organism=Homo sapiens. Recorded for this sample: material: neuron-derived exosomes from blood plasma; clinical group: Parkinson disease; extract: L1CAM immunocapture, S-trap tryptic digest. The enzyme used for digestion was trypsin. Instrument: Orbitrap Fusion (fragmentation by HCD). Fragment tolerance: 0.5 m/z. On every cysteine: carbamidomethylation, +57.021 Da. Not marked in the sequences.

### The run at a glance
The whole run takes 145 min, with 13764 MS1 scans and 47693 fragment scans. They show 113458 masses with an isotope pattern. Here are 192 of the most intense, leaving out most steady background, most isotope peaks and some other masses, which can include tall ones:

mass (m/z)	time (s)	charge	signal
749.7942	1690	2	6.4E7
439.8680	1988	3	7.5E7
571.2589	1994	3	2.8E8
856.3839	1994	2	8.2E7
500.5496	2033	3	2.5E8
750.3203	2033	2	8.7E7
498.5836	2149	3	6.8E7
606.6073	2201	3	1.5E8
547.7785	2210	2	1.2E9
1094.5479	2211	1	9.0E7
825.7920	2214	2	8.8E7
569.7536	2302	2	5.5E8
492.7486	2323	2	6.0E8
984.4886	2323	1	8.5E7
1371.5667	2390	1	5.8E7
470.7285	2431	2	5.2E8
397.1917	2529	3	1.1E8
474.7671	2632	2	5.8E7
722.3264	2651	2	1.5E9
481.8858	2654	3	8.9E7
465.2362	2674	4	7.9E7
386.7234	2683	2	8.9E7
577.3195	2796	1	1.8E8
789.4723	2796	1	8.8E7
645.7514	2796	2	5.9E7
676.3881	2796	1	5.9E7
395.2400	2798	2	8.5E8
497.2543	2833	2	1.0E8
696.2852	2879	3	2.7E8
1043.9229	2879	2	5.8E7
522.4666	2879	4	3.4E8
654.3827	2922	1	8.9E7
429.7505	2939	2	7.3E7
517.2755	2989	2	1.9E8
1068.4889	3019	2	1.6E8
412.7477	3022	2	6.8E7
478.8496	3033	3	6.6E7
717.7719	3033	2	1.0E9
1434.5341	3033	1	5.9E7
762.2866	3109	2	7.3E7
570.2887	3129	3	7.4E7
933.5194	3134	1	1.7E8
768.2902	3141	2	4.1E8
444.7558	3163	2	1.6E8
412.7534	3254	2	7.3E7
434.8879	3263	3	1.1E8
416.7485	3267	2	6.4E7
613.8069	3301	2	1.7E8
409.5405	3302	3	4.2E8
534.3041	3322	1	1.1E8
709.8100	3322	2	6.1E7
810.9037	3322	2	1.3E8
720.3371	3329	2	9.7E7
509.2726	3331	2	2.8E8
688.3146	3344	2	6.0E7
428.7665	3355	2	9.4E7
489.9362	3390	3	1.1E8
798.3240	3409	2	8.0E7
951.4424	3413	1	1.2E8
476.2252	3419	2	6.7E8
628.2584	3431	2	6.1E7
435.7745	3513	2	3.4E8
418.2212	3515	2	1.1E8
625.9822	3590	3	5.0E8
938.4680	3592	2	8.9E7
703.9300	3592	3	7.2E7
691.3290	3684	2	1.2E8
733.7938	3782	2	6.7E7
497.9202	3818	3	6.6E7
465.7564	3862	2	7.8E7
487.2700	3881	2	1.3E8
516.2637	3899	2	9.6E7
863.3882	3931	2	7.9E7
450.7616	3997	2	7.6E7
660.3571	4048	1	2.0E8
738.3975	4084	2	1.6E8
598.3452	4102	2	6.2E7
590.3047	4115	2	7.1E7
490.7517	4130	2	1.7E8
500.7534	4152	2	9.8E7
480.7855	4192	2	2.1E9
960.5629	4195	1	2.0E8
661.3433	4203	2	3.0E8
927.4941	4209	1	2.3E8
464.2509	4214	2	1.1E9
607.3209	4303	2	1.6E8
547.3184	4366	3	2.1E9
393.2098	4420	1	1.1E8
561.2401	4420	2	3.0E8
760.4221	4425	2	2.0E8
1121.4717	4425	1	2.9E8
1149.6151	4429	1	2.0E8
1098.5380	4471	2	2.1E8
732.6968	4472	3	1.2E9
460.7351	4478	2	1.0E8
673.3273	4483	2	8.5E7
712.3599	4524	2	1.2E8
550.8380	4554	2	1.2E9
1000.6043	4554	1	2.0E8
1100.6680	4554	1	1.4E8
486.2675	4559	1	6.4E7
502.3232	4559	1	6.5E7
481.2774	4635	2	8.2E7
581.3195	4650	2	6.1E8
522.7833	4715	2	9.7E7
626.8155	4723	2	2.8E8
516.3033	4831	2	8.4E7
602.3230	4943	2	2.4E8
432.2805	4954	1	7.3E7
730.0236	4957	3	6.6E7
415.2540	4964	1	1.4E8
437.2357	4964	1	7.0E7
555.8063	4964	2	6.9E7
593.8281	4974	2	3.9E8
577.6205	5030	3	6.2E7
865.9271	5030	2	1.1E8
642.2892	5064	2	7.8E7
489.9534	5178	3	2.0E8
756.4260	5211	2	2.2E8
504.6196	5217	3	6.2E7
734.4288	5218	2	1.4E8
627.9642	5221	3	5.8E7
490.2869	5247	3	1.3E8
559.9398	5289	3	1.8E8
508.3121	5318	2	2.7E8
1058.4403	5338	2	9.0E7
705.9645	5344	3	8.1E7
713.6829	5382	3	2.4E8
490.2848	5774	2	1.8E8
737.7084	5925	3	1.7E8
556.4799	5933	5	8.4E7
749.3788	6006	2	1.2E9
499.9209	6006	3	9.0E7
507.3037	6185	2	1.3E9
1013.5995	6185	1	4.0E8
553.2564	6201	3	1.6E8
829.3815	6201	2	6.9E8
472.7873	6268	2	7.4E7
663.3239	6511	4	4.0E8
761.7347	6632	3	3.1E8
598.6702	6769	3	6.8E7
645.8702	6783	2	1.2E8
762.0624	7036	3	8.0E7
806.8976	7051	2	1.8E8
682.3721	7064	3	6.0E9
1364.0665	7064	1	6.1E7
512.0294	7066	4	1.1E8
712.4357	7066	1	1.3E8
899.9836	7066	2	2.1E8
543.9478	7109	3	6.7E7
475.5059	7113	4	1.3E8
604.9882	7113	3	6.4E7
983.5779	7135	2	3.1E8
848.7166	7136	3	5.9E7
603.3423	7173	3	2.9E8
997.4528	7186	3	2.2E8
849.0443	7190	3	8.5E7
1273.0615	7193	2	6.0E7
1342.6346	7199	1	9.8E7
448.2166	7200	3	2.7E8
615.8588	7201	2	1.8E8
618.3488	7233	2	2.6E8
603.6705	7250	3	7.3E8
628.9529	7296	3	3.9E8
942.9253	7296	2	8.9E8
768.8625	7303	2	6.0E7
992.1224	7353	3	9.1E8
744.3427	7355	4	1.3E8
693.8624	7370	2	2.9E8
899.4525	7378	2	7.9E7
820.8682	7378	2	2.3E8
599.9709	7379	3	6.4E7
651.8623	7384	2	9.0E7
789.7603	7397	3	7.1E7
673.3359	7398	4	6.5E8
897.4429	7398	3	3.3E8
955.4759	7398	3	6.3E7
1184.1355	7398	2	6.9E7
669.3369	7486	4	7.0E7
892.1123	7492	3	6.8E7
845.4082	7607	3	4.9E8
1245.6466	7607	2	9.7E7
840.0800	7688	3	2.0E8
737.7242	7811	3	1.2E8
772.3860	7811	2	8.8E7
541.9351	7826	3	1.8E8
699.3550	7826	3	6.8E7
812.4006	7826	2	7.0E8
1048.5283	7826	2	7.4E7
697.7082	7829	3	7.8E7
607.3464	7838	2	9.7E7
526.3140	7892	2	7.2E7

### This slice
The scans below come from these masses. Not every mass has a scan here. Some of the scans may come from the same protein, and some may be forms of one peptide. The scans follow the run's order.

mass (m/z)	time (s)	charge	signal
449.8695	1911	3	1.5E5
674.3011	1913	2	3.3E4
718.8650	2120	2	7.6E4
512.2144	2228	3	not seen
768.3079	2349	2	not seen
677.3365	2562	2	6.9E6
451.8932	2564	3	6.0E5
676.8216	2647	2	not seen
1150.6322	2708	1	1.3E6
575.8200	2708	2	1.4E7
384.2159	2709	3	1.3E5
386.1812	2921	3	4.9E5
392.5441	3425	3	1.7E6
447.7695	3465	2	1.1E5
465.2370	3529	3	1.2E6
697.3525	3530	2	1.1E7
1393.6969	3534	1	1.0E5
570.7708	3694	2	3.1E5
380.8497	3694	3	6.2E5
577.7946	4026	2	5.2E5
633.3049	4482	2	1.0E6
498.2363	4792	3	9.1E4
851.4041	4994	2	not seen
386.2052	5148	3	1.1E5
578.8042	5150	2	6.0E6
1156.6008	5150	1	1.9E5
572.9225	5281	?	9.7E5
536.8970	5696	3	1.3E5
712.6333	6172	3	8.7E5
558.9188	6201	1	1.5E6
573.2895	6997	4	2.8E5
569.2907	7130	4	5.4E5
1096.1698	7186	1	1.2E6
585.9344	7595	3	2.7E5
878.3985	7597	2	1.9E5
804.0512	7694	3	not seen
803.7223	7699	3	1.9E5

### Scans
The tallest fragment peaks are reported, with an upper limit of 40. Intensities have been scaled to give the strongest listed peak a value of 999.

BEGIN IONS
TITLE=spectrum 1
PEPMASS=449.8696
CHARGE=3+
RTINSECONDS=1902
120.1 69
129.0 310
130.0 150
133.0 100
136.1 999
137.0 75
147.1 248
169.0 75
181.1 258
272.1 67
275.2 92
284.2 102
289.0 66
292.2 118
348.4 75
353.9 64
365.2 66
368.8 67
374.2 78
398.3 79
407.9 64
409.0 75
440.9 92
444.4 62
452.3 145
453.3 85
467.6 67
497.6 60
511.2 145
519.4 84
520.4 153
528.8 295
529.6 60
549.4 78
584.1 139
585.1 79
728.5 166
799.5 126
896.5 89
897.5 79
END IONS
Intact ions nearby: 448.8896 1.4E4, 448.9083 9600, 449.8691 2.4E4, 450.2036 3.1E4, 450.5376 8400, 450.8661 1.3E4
Fragment matches:
| m/z | ion |
|---|---|
| 147.1 | y1 |
| 284.2 | y2 |
| 398.3 | y3 |
| 728.5 | y6 |
| 799.5 | y7 |
| 896.5 | y8 |
| 528.8 | y9++ |
| 292.2 | b2 |
| 452.3 | b3 |
| 549.4 | b4 |
| 129.0 | y1-H2O |
| 275.2 | b2-NH3 or b4++ |
| 136.1 | immonium Y |
Best candidate: YQCPAGCLNHK, confident
From: Cysteine-rich secretory protein LCCL domain-containing 2 (CRISPLD2, Q9H0B8)

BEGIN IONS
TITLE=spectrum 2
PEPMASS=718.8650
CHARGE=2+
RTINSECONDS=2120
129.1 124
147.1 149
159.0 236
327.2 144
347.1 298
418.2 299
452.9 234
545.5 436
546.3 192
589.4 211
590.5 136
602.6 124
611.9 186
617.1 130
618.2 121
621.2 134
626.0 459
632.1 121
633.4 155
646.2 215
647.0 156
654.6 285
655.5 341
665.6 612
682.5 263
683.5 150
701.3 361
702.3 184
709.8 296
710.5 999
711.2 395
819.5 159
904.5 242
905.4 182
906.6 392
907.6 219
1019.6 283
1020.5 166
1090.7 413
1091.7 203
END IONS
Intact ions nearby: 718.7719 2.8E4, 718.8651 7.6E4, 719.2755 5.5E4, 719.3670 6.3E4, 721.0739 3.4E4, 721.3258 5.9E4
Fragment matches:
| m/z | ion |
|---|---|
| 147.1 | y1 |
| 545.5 | y4 |
| 682.5 | y5 |
| 819.5 | y6 |
| 906.6 | y7 |
| 1019.6 | y8 |
| 1090.7 | y9 |
| 626.0 | y10++ |
| 347.1 | b2 |
| 418.2 | b3 |
| 589.4 | b9++ |
| 129.1 | y1-H2O |
| 709.8 | prec-H2O++ |
| 683.5 | y5 iso1 |
| 907.6 | y7 iso1 |
| 1020.5 | y8 iso1 |
| 1091.7 | y9 iso1 |
Best candidate: WCALSHHERLK, confident
From: Serotransferrin (TF, P02787)

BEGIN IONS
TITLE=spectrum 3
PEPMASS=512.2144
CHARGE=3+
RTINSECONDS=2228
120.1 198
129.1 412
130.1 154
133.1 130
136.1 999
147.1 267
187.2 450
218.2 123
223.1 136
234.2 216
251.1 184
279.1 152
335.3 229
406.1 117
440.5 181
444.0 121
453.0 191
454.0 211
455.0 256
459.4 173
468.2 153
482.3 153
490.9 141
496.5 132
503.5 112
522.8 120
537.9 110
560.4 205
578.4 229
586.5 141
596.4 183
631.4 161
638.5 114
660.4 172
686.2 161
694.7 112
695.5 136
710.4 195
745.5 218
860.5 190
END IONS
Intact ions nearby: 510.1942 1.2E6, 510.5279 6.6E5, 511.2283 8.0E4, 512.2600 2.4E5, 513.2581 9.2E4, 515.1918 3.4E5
Fragment matches:
| m/z | ion |
|---|---|
| 147.1 | y1 |
| 234.2 | y2 |
| 335.3 | y3 |
| 482.3 | y4 |
| 596.4 | y5 |
| 710.4 | y6 |
| 251.1 | b2 |
| 468.2 | b4 |
| 129.1 | y1-H2O |
| 223.1 | a2 |
| 120.1 | immonium F |
| 136.1 | immonium Y |
Best candidate: YSGCGGNENNFTSK, confident
From: Tissue factor pathway inhibitor (TFPI, P10646)

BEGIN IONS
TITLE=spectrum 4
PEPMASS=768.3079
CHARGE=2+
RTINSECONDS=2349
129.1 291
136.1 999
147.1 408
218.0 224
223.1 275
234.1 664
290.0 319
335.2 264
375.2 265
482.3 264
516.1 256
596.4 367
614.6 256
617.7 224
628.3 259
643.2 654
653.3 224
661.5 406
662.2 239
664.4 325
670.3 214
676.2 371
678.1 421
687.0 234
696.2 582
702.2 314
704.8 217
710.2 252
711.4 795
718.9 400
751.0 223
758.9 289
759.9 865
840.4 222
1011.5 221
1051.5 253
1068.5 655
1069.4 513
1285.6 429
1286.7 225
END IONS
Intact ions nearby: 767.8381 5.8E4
Compared with scan 3, the neutral mass is about 0.98 Da heavier. Recurring here: scan 3's y1, y2, y3, y4 and y5.
Fragment matches:
| m/z | ion |
|---|---|
| 147.1 | y1 |
| 234.1 | y2 |
| 335.2 | y3 |
| 482.3 | y4 |
| 596.4 | y5 |
| 711.4 | y6 |
| 840.4 | y7 |
| 1011.5 | y9 |
| 1068.5 | y10 |
| 1285.6 | y12 |
| 643.2 | y12++ |
| 687.0 | y13++ |
| 696.2 | b7 |
| 129.1 | y1-H2O |
| 1051.5 | y10-NH3 |
| 223.1 | a2 |
| 1069.4 | y10 iso1 |
| 1286.7 | y12 iso1 |
Best candidate: YSGCGGNEN[+0.9840]NFTSK, probable / YSGCGGNENN[+0.9840]FTSK, unlikely
From: Tissue factor pathway inhibitor (TFPI, P10646)

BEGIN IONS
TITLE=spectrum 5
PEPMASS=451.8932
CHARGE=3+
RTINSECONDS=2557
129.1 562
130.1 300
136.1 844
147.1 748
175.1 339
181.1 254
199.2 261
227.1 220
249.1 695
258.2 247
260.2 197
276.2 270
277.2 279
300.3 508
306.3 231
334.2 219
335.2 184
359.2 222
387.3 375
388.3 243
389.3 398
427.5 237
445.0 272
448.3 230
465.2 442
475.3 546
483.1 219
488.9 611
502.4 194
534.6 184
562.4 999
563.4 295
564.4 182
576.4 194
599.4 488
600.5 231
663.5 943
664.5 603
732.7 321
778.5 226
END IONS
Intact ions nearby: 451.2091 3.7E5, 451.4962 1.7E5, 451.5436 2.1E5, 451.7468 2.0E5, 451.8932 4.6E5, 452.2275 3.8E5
Fragment matches:
| m/z | ion |
|---|---|
| 147.1 | y1 |
| 260.2 | y2 |
| 388.3 | y3 |
| 475.3 | y4 |
| 562.4 | y5 |
| 663.5 | y6 |
| 778.5 | y7 |
| 277.2 | b2 |
| 334.2 | b3 |
| 448.3 | b4 |
| 576.4 | b5 |
| 129.1 | y1-H2O |
| 249.1 | a2 |
| 136.1 | immonium Y |
| 563.4 | y5 iso1 |
Best candidate: IYGNQDTSSQLK, confident
From: Inter-alpha-trypsin inhibitor heavy chain H2 (ITIH2, P19823)

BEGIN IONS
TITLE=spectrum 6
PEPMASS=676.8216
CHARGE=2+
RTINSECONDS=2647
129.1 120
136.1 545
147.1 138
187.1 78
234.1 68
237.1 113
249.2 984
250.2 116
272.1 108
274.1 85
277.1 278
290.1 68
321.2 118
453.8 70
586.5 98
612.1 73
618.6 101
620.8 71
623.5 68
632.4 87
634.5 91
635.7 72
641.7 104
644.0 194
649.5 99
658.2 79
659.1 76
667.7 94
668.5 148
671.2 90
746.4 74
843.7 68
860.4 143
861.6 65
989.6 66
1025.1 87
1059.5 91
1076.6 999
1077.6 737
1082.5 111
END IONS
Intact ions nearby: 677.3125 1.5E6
Fragment matches:
| m/z | ion |
|---|---|
| 147.1 | y1 |
| 989.6 | y10 |
| 1076.6 | y11 |
| 277.1 | b2 |
| 129.1 | y1-H2O |
| 1059.5 | y11-NH3 |
| 249.2 | a2 |
| 667.7 | prec-H2O++ |
| 1077.6 | y11 iso1 |
Best candidate: EFSSSGPVNVSDK, possible
From: C4b-binding protein beta chain (C4BPB, P20851), if the peptide is right

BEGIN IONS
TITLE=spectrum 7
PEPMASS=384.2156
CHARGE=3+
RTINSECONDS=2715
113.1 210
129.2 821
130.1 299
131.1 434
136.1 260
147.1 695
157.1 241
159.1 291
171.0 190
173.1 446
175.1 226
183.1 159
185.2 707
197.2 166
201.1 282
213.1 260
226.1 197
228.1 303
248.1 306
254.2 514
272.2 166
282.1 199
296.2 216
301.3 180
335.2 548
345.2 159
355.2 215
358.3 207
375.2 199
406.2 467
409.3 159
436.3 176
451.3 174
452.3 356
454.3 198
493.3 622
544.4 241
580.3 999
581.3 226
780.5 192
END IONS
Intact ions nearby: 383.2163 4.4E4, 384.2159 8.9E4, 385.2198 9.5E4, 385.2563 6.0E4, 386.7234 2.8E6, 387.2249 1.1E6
Fragment matches:
| m/z | ion |
|---|---|
| 147.1 | y1 |
| 248.1 | y2 |
| 335.2 | y3 |
| 406.2 | y4 |
| 493.3 | y5 |
| 580.3 | y6 |
| 780.5 | y8 |
| 159.1 | b2 |
| 272.2 | b3 |
| 452.3 | b10++ |
| 129.2 | y1-H2O |
| 254.2 | b3-H2O |
| 454.3 | b5-H2O |
| 131.1 | a2 |
| 581.3 | y6 iso1 |
Best candidate: GTLVTVSSASTK, confident
From: Immunoglobulin gamma-1 heavy chain (P0DOX5)

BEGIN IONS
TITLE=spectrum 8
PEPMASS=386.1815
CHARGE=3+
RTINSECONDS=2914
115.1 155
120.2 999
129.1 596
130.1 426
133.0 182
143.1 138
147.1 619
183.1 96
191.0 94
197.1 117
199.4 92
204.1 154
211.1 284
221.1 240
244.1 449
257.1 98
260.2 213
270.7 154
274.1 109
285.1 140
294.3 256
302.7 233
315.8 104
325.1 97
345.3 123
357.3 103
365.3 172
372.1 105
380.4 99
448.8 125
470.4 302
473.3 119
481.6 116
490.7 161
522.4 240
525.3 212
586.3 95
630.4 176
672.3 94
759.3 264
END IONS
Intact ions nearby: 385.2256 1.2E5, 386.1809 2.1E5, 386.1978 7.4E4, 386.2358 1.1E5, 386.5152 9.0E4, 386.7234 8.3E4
Fragment matches:
| m/z | ion |
|---|---|
| 147.1 | y1 |
| 294.3 | y2 |
| 365.3 | y3 |
| 183.1 | y3++ |
| 525.3 | y4 |
| 672.3 | y5 |
| 759.3 | y6 |
| 448.8 | y7++ |
| 522.4 | y8++ |
| 129.1 | y1-H2O |
| 120.2 | immonium F |
Best candidate: LM[+15.9949]HSFCAFK, confident
From: Tissue factor pathway inhibitor (TFPI, P10646)

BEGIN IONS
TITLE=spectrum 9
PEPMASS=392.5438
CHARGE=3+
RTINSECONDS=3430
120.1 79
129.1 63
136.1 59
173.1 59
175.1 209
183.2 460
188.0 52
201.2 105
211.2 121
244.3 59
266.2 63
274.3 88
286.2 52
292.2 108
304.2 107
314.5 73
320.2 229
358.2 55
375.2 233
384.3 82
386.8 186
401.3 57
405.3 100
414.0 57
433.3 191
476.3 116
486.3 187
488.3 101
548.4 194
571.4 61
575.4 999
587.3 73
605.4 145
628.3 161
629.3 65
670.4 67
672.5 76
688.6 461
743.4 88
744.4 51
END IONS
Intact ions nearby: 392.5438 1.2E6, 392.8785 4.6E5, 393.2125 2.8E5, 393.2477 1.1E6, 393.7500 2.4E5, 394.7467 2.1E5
Fragment matches:
| m/z | ion |
|---|---|
| 175.1 | y1 |
| 375.2 | y3 |
| 628.3 | y5 |
| 743.4 | y6 |
| 286.2 | b3 |
| 433.3 | b4 |
| 401.3 | b7++ |
| 358.2 | y3-NH3 |
| 211.2 | b2-H2O |
| 201.2 | a2 |
| 405.3 | a4 |
| 386.8 | prec-H2O+++ |
| 120.1 | immonium F |
| 629.3 | y5 iso1 |
| 744.4 | y6 iso1 |
Best candidate: EVGFDPRLSR, confident
From: Beta-1,4 N-acetylgalactosaminyltransferase 1 (B4GALNT1, Q00973)

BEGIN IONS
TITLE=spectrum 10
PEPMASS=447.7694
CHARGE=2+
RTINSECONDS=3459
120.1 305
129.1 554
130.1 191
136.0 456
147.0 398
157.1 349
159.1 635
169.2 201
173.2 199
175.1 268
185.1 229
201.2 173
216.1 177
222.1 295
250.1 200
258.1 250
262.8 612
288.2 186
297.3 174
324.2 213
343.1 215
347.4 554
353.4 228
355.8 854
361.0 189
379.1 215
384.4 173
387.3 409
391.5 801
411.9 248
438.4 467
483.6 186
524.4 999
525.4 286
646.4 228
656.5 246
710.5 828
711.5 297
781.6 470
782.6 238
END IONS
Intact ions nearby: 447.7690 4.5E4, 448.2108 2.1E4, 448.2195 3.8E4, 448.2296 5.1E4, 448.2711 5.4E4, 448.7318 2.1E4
Fragment matches:
| m/z | ion |
|---|---|
| 175.1 | y1 |
| 288.2 | y2 |
| 387.3 | y3 |
| 524.4 | y4 |
| 262.8 | y4++ |
| 710.5 | y5 |
| 355.8 | y5++ |
| 781.6 | y6 |
| 391.5 | y6++ |
| 185.1 | b2 |
| 361.0 | b6++ |
| 157.1 | a2 or y1-H2O |
| 159.1 | immonium W |
| 525.4 | y4 iso1 |
| 711.5 | y5 iso1 |
| 782.6 | y6 iso1 |
Best candidate: IAWHVIR, probable
From: Carboxypeptidase B2 (CPB2, Q96IY4)

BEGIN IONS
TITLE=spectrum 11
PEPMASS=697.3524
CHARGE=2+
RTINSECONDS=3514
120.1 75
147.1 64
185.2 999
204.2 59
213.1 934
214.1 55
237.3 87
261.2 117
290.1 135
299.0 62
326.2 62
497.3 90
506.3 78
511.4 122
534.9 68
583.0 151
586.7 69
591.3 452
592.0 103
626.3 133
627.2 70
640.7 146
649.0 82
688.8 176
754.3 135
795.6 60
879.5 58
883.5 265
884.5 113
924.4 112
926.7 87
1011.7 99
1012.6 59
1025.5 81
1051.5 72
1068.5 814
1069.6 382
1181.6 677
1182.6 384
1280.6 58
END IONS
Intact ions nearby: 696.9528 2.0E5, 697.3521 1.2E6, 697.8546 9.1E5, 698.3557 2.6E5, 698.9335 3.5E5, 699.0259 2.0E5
Fragment matches:
| m/z | ion |
|---|---|
| 147.1 | y1 |
| 204.2 | y2 |
| 261.2 | y3 |
| 626.3 | y6 |
| 754.3 | y7 |
| 1011.7 | y9 |
| 506.3 | y9++ |
| 1068.5 | y10 |
| 534.9 | y10++ |
| 1181.6 | y11 |
| 591.3 | y11++ |
| 1280.6 | y12 |
| 640.7 | y12++ |
| 213.1 | b2 |
| 326.2 | b3 |
| 497.3 | y9-H2O++ |
| 1051.5 | y10-NH3 |
| 185.2 | a2 |
| 511.4 | b5 or y5 |
| 883.5 | b8 or y8 |
| 627.2 | y6 iso1 |
| 1012.6 | y9 iso1 |
| 1069.6 | y10 iso1 |
| 1182.6 | y11 iso1 |
Best candidate: IVLGQEQDSYGGK, confident
From: Serum amyloid P-component (APCS, P02743)

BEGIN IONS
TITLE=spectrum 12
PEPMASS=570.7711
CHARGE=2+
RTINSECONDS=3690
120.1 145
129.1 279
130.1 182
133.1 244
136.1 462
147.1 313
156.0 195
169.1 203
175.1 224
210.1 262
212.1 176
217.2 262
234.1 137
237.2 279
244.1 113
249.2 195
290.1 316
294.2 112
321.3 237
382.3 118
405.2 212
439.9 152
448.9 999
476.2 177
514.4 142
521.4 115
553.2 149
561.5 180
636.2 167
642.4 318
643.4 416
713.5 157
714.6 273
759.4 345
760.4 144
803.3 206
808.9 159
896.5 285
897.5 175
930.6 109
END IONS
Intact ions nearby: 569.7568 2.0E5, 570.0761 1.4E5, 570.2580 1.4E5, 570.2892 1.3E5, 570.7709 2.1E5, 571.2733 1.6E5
Relative to scan 8, this peptide measures about 16.00 Da lighter. Shared peaks include scan 8's y1, y2, y6 and y7++. Moved by the same mass, divided by the ion's charge: scan 8's y8++ to 514.4.
Fragment matches:
| m/z | ion |
|---|---|
| 147.1 | y1 |
| 294.2 | y2 |
| 759.4 | y6 |
| 896.5 | y7 |
| 448.9 | y7++ |
| 514.4 | y8++ |
| 382.3 | b3 |
| 129.1 | y1-H2O |
| 217.2 | a2 |
| 120.1 | immonium F |
| 760.4 | y6 iso1 |
| 897.5 | y7 iso1 |
Best candidate: LMHSFCAFK, confident
From: Tissue factor pathway inhibitor (TFPI, P10646)

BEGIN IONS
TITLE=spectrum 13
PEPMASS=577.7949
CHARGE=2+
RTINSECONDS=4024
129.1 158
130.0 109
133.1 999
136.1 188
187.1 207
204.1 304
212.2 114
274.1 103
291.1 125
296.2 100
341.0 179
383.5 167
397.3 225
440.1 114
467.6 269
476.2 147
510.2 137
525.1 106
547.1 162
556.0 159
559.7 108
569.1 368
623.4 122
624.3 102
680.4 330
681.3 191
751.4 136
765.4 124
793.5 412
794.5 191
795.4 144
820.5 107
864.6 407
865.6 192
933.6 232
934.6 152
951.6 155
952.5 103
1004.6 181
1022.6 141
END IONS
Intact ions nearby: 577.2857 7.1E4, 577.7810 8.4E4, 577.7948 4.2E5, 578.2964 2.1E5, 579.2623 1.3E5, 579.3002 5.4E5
Fragment matches:
| m/z | ion |
|---|---|
| 133.1 | y1 |
| 204.1 | y2 |
| 291.1 | y3 |
| 296.2 | b3 |
| 510.2 | b5 |
| 623.4 | b6 |
| 680.4 | b7 |
| 793.5 | b8 |
| 397.3 | b8++ |
| 864.6 | b9 |
| 951.6 | b10 |
| 1022.6 | b11 |
| 187.1 | y2-NH3 |
| 274.1 | y3-NH3 |
| 933.6 | b10-H2O |
| 1004.6 | b11-H2O |
| 765.4 | a8 |
| 569.1 | prec-H2O++ |
| 681.3 | b7 iso1 |
| 794.5 | b8 iso1 |
| 865.6 | b9 iso1 |
| 934.6 | b10-H2O iso1 |
| 952.5 | b10 iso1 |
Best candidate: GTHVDLGLASAN, confident
From: Alpha-1-antichymotrypsin (SERPINA3, P01011)

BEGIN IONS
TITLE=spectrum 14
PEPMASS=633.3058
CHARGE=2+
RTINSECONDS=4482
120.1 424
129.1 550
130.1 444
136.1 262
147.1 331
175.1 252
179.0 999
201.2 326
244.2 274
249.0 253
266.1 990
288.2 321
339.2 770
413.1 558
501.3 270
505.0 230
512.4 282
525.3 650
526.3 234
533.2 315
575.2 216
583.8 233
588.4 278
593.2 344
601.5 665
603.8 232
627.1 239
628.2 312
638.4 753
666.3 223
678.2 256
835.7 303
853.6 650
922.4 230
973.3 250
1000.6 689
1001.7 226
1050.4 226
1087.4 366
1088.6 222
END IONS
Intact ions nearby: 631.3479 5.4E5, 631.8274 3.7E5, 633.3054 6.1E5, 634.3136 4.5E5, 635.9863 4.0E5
Fragment matches:
| m/z | ion |
|---|---|
| 179.0 | y1 |
| 266.1 | y2 |
| 413.1 | y3 |
| 628.2 | y5 |
| 339.2 | b3 |
| 525.3 | b4 |
| 638.4 | b5 |
| 1000.6 | b8 |
| 1087.4 | b9 |
| 249.0 | y2-NH3 |
| 526.3 | b4 iso1 |
| 1001.7 | b8 iso1 |
| 1088.6 | b9 iso1 |
Best candidate: KPIWLSQM[+15.9949]SC, confident
From: CD5 antigen-like (CD5L, O43866)

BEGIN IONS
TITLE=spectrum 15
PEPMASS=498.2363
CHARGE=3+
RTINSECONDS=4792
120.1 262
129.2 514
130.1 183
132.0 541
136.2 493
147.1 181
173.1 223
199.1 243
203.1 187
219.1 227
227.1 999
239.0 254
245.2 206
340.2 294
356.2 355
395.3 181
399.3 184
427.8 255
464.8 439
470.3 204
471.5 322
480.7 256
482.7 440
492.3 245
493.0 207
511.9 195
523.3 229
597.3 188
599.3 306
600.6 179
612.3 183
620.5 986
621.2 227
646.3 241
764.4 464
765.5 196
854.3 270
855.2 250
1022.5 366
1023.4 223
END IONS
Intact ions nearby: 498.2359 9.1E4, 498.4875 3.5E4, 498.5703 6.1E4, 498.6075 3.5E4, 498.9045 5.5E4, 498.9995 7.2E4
Fragment matches:
| m/z | ion |
|---|---|
| 132.0 | y1 |
| 245.2 | y2 |
| 471.5 | y4 |
| 239.0 | b2 |
| 120.1 | b2++ |
| 340.2 | b3 |
| 597.3 | b5 |
| 854.3 | b7 |
| 427.8 | b7++ |
| 1022.5 | b9 |
| 511.9 | b9++ |
| 227.1 | y2-H2O |
| 492.3 | prec-H2O+++ |
| 1023.4 | b9 iso1 |
Best candidate: THTCPPCPAPELL, confident
From: Immunoglobulin gamma-1 heavy chain (P0DOX5) (or a close relative)

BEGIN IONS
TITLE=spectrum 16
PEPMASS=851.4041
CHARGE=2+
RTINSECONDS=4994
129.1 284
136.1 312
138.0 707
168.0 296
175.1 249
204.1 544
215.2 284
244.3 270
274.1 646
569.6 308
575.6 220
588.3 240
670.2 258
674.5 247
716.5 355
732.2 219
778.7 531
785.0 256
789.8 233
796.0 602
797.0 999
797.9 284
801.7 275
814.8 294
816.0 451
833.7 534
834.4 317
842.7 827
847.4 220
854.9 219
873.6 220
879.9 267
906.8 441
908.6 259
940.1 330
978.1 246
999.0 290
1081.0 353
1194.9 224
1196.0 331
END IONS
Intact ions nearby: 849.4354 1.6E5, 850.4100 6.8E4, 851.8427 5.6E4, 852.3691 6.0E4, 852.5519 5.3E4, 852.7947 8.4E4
Fragment matches: none made
Best candidate: unidentified

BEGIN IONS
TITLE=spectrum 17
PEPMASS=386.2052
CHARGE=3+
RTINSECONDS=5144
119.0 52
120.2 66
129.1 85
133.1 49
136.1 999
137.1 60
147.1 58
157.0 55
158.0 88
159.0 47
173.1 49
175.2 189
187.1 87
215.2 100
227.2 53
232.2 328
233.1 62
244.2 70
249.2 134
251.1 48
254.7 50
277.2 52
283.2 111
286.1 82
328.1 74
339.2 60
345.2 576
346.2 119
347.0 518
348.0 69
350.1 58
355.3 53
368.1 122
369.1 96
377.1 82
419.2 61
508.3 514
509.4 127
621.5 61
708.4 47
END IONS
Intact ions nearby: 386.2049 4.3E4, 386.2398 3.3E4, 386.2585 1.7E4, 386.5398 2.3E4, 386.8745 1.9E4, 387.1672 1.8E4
Fragment matches:
| m/z | ion |
|---|---|
| 175.2 | y1 |
| 232.2 | y2 |
| 345.2 | y3 |
| 173.1 | y3++ |
| 508.3 | y4 |
| 254.7 | y4++ |
| 621.5 | y5 |
| 708.4 | y6 |
| 157.0 | b2 |
| 286.1 | b3 |
| 158.0 | y1-NH3 |
| 215.2 | y2-NH3 |
| 129.1 | a2 |
| 136.1 | immonium Y |
| 509.4 | y4 iso1 |
Best candidate: VGEYSLYIGR, confident
From: Serum amyloid P-component (APCS, P02743)

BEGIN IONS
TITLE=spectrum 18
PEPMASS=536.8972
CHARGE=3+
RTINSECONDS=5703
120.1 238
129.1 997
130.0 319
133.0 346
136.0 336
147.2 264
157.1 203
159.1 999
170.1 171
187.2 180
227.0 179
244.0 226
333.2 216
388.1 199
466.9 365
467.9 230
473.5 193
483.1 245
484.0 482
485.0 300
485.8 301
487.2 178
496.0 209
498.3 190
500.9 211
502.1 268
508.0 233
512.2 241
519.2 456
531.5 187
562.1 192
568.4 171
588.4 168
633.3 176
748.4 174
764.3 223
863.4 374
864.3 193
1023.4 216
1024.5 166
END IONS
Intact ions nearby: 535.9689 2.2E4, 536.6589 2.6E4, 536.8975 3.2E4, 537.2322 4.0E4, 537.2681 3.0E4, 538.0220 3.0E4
Fragment matches:
| m/z | ion |
|---|---|
| 147.2 | y1 |
| 333.2 | y3 |
| 519.2 | y4 |
| 633.3 | y5 |
| 748.4 | y6 |
| 863.4 | y7 |
| 1023.4 | y8 |
| 512.2 | y8++ |
| 562.1 | y9++ |
| 157.1 | b2 |
| 487.2 | b5 |
| 568.4 | b6-H2O |
| 129.1 | a2 or y1-H2O |
| 159.1 | immonium W |
| 864.3 | y7 iso1 |
| 1024.5 | y8 iso1 |
Best candidate: GVWGSVCDDNWGEK, confident
From: CD5 antigen-like (CD5L, O43866)

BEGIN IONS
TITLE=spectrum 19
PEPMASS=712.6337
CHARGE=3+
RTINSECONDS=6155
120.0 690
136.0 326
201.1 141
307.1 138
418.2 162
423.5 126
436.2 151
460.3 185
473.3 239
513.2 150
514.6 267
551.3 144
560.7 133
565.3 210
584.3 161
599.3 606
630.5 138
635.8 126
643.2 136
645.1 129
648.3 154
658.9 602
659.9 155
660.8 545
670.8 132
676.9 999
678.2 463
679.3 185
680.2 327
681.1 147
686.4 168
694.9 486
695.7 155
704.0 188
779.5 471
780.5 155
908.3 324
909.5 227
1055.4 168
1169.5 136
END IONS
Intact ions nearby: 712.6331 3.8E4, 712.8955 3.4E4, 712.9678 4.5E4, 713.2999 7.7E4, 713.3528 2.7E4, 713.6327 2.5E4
Fragment matches:
| m/z | ion |
|---|---|
| 307.1 | y2 |
| 436.2 | y3 |
| 565.3 | y4 |
| 678.2 | y5 |
| 779.5 | y6 |
| 908.3 | y7 |
| 1055.4 | y8 |
| 1169.5 | y9 |
| 551.3 | b5 |
| 120.0 | immonium F |
| 136.0 | immonium Y |
| 780.5 | y6 iso1 |
| 909.5 | y7 iso1 |
Best candidate: YGGCLGNMNNFETLEECK, confident
From: Tissue factor pathway inhibitor (TFPI, P10646)

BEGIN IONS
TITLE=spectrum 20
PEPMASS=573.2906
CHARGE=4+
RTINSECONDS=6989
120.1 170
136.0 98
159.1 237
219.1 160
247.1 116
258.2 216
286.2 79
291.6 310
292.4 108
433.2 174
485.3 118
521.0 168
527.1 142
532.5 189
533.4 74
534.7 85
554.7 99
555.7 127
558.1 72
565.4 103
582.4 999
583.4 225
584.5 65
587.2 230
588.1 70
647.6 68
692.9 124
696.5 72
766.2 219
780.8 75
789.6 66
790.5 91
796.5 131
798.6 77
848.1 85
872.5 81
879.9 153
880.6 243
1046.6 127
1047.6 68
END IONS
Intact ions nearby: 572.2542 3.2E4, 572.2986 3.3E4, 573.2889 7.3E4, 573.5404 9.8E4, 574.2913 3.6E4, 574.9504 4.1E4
Fragment matches:
| m/z | ion |
|---|---|
| 485.3 | y3 |
| 582.4 | y4 |
| 291.6 | y4++ |
| 796.5 | y6 |
| 1046.6 | y8 |
| 692.9 | y11++ |
| 766.2 | y12++ |
| 879.9 | y14++ |
| 587.2 | y14+++ |
| 286.2 | b2 |
| 798.6 | b13++ |
| 565.4 | y4-NH3 |
| 789.6 | b13-H2O++ |
| 258.2 | a2 |
| 433.2 | b3 or y10+++ |
| 554.7 | y13+++ or b9++ |
| 120.1 | immonium F |
| 136.0 | immonium Y |
| 159.1 | immonium W |
| 583.4 | y4 iso1 |
| 1047.6 | y8 iso1 |
Best candidate: WVM[+15.9949]VPMM[+15.9949]SLHHLTIPYFR, likely / WVM[+15.9949]VPM[+15.9949]MSLHHLTIPYFR, unlikely
From: Alpha-1-antichymotrypsin (SERPINA3, P01011)

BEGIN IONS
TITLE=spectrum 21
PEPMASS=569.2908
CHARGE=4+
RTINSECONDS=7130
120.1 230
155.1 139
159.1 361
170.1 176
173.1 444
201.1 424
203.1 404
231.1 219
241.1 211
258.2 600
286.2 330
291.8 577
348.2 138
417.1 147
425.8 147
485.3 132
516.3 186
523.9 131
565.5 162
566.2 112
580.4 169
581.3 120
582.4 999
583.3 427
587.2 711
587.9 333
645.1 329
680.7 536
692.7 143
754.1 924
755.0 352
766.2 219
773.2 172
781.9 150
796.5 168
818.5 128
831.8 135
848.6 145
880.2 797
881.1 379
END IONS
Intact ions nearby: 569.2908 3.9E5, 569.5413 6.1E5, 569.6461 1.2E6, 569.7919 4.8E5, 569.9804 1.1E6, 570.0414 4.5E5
Fragment matches:
| m/z | ion |
|---|---|
| 485.3 | y3 |
| 582.4 | y4 |
| 291.8 | y4++ |
| 348.2 | y5++ |
| 796.5 | y6 |
| 523.9 | y8++ |
| 692.7 | y11++ |
| 766.2 | y12++ |
| 831.8 | y13++ |
| 880.2 | y14++ |
| 587.2 | y14+++ |
| 286.2 | b2 |
| 417.1 | b3 |
| 516.3 | b4 |
| 258.2 | a2 |
| 120.1 | immonium F |
| 159.1 | immonium W |
| 583.3 | y4 iso1 |
Best candidate: WVMVPMM[+15.9949]SLHHLTIPYFR, likely / WVMVPM[+15.9949]MSLHHLTIPYFR, unlikely
From: Alpha-1-antichymotrypsin (SERPINA3, P01011)

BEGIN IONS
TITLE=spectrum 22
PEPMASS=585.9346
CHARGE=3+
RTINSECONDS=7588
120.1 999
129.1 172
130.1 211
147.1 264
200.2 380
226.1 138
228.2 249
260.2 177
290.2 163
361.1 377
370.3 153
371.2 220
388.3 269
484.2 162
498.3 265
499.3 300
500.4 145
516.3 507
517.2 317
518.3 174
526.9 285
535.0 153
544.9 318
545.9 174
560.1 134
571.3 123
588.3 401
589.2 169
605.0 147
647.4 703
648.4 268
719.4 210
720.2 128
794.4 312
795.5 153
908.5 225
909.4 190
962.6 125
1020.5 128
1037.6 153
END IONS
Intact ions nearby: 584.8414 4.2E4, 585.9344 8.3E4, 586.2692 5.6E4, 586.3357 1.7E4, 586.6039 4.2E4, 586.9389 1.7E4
Fragment matches:
| m/z | ion |
|---|---|
| 147.1 | y1 |
| 260.2 | y2 |
| 516.3 | y4 |
| 647.4 | y5 |
| 794.4 | y6 |
| 908.5 | y7 |
| 1037.6 | y8 |
| 228.2 | b2 |
| 588.3 | b5 |
| 719.4 | b6 |
| 962.6 | b8 |
| 129.1 | y1-H2O |
| 130.1 | y1-NH3 |
| 498.3 | y4-H2O |
| 1020.5 | y8-NH3 |
| 571.3 | b5-NH3 |
| 200.2 | a2 |
| 370.3 | y3-H2O or b3-H2O |
| 371.2 | b3-NH3 or y3-NH3 |
| 388.3 | y3 or b3 |
| 499.3 | b4-H2O or y4-NH3 |
| 120.1 | immonium F |
| 589.2 | b5 iso1 |
| 648.4 | y5 iso1 |
| 720.2 | b6 iso1 |
| 795.5 | y6 iso1 |
Best candidate: NLCEAMENFMQQLK, confident
From: C4b-binding protein beta chain (C4BPB, P20851)

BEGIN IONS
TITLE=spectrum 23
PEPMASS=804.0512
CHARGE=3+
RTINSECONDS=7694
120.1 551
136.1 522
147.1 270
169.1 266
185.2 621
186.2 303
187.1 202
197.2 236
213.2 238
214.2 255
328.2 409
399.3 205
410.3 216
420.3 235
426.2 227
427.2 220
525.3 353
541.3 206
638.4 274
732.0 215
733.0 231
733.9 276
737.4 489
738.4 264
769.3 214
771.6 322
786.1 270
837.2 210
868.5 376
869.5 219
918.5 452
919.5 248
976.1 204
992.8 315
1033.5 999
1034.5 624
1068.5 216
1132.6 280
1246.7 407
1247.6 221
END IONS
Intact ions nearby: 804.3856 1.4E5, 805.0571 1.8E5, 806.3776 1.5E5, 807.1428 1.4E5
Fragment matches:
| m/z | ion |
|---|---|
| 147.1 | y1 |
| 420.3 | y3 |
| 918.5 | y7 |
| 1033.5 | y8 |
| 771.6 | y13++ |
| 213.2 | b2 |
| 328.2 | b3 |
| 638.4 | b5 |
| 737.4 | b6 |
| 868.5 | b7 |
| 185.2 | a2 |
| 1132.6 | y9 or b19++ |
| 120.1 | immonium F |
| 136.1 | immonium Y |
| 738.4 | b6 iso1 |
| 869.5 | b7 iso1 |
| 919.5 | y7 iso1 |
| 1034.5 | y8 iso1 |
Best candidate: LVDFYVMPVVN[+0.9840]VDGYDYSWK, likely / LVDFYVMPVVNVDGYDYSWK as its M+1 isotope, unlikely
From: Carboxypeptidase B2 (CPB2, Q96IY4)

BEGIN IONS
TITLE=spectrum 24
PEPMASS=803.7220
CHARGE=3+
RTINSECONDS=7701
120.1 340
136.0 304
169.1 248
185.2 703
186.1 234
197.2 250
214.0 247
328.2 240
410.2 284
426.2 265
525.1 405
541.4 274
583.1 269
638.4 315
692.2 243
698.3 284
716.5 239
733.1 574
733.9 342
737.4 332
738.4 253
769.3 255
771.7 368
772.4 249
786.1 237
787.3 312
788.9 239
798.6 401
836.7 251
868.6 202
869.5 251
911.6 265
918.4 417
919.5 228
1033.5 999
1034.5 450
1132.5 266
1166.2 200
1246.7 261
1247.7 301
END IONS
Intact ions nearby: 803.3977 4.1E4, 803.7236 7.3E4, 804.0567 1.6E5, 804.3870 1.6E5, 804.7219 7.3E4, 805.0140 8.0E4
Fragment matches:
| m/z | ion |
|---|---|
| 698.3 | y5 |
| 918.4 | y7 |
| 1033.5 | y8 |
| 1132.5 | y9 |
| 1246.7 | y10 |
| 771.7 | y13++ |
| 836.7 | y14++ |
| 328.2 | b3 |
| 638.4 | b5 |
| 737.4 | b6 |
| 868.6 | b7 |
| 185.2 | a2 |
| 120.1 | immonium F |
| 136.0 | immonium Y |
| 919.5 | y7 iso1 |
| 1034.5 | y8 iso1 |
Best candidate: LVDFYVMPVVNVDGYDYSWK, confident
From: Carboxypeptidase B2 (CPB2, Q96IY4)

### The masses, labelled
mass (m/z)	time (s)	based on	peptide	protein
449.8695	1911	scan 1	YQCPAGCLNHK	CRISPLD2
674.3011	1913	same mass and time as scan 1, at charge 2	YQCPAGCLNHK	CRISPLD2
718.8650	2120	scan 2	WCALSHHERLK	TF
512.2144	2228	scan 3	YSGCGGNENNFTSK	TFPI
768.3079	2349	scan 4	YSGCGGNEN[+0.9840]NFTSK (site uncertain)	TFPI
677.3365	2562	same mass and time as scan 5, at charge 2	IYGNQDTSSQLK	ITIH2
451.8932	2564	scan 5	IYGNQDTSSQLK	ITIH2
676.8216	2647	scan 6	EFSSSGPVNVSDK (uncertain)	C4BPB, if the peptide is right
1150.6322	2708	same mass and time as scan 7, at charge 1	GTLVTVSSASTK	Immunoglobulin gamma-1 heavy chain (P0DOX5)
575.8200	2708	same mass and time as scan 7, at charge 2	GTLVTVSSASTK	Immunoglobulin gamma-1 heavy chain (P0DOX5)
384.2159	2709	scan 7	GTLVTVSSASTK	Immunoglobulin gamma-1 heavy chain (P0DOX5)
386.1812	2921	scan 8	LM[+15.9949]HSFCAFK	TFPI
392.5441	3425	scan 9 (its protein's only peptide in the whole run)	EVGFDPRLSR	B4GALNT1 (rests on one peptide)
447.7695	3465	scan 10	IAWHVIR	CPB2
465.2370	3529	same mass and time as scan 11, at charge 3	IVLGQEQDSYGGK	APCS
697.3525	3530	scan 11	IVLGQEQDSYGGK	APCS
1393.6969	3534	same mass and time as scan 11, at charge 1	IVLGQEQDSYGGK	APCS
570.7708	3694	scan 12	LMHSFCAFK	TFPI
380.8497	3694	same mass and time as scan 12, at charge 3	LMHSFCAFK	TFPI
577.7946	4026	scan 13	GTHVDLGLASAN	SERPINA3
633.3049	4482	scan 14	KPIWLSQM[+15.9949]SC	CD5L
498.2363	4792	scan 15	THTCPPCPAPELL	Immunoglobulin gamma-1 heavy chain (P0DOX5) (or a close relative)
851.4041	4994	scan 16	unknown	-
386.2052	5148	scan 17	VGEYSLYIGR	APCS
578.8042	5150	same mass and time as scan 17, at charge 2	VGEYSLYIGR	APCS
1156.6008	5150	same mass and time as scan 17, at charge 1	VGEYSLYIGR	APCS
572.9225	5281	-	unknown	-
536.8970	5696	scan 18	GVWGSVCDDNWGEK	CD5L
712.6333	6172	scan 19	YGGCLGNMNNFETLEECK	TFPI
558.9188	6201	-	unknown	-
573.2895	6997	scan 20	WVM[+15.9949]VPMM[+15.9949]SLHHLTIPYFR (site uncertain)	SERPINA3
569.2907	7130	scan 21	WVMVPMM[+15.9949]SLHHLTIPYFR (site uncertain)	SERPINA3
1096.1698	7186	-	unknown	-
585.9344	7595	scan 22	NLCEAMENFMQQLK	C4BPB
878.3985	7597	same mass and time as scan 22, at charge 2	NLCEAMENFMQQLK	C4BPB
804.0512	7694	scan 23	LVDFYVMPVVN[+0.9840]VDGYDYSWK (uncertain)	CPB2
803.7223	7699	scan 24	LVDFYVMPVVNVDGYDYSWK	CPB2

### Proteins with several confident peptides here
- Scans 3, 4, 8, 12 and 19: 3 peptides of Tissue factor pathway inhibitor (TFPI, P10646). These scans cover residues 49-57, 155-172 and 247-260 of its 304 residues.
- Scans 7 and 15: 2 peptides of Immunoglobulin gamma-1 heavy chain (P0DOX5). These scans cover residues 112-123 and 225-237 of its 449 residues. 1 of the peptides could also come from a close relative.
- Scans 10, 23 and 24: 2 peptides of Carboxypeptidase B2 (CPB2, Q96IY4). These scans cover residues 214-233 and 415-421 of its 423 residues.
- Scans 11 and 17: 2 peptides of Serum amyloid P-component (APCS, P02743). These scans cover residues 87-96 and 150-162 of its 223 residues.
- Scans 13, 20 and 21: 2 peptides of Alpha-1-antichymotrypsin (SERPINA3, P01011). These scans cover residues 42-53 and 238-255 of its 423 residues.
- Scans 14 and 18: 2 peptides of CD5 antigen-like (CD5L, O43866). These scans cover residues 199-208 and 263-276 of its 347 residues.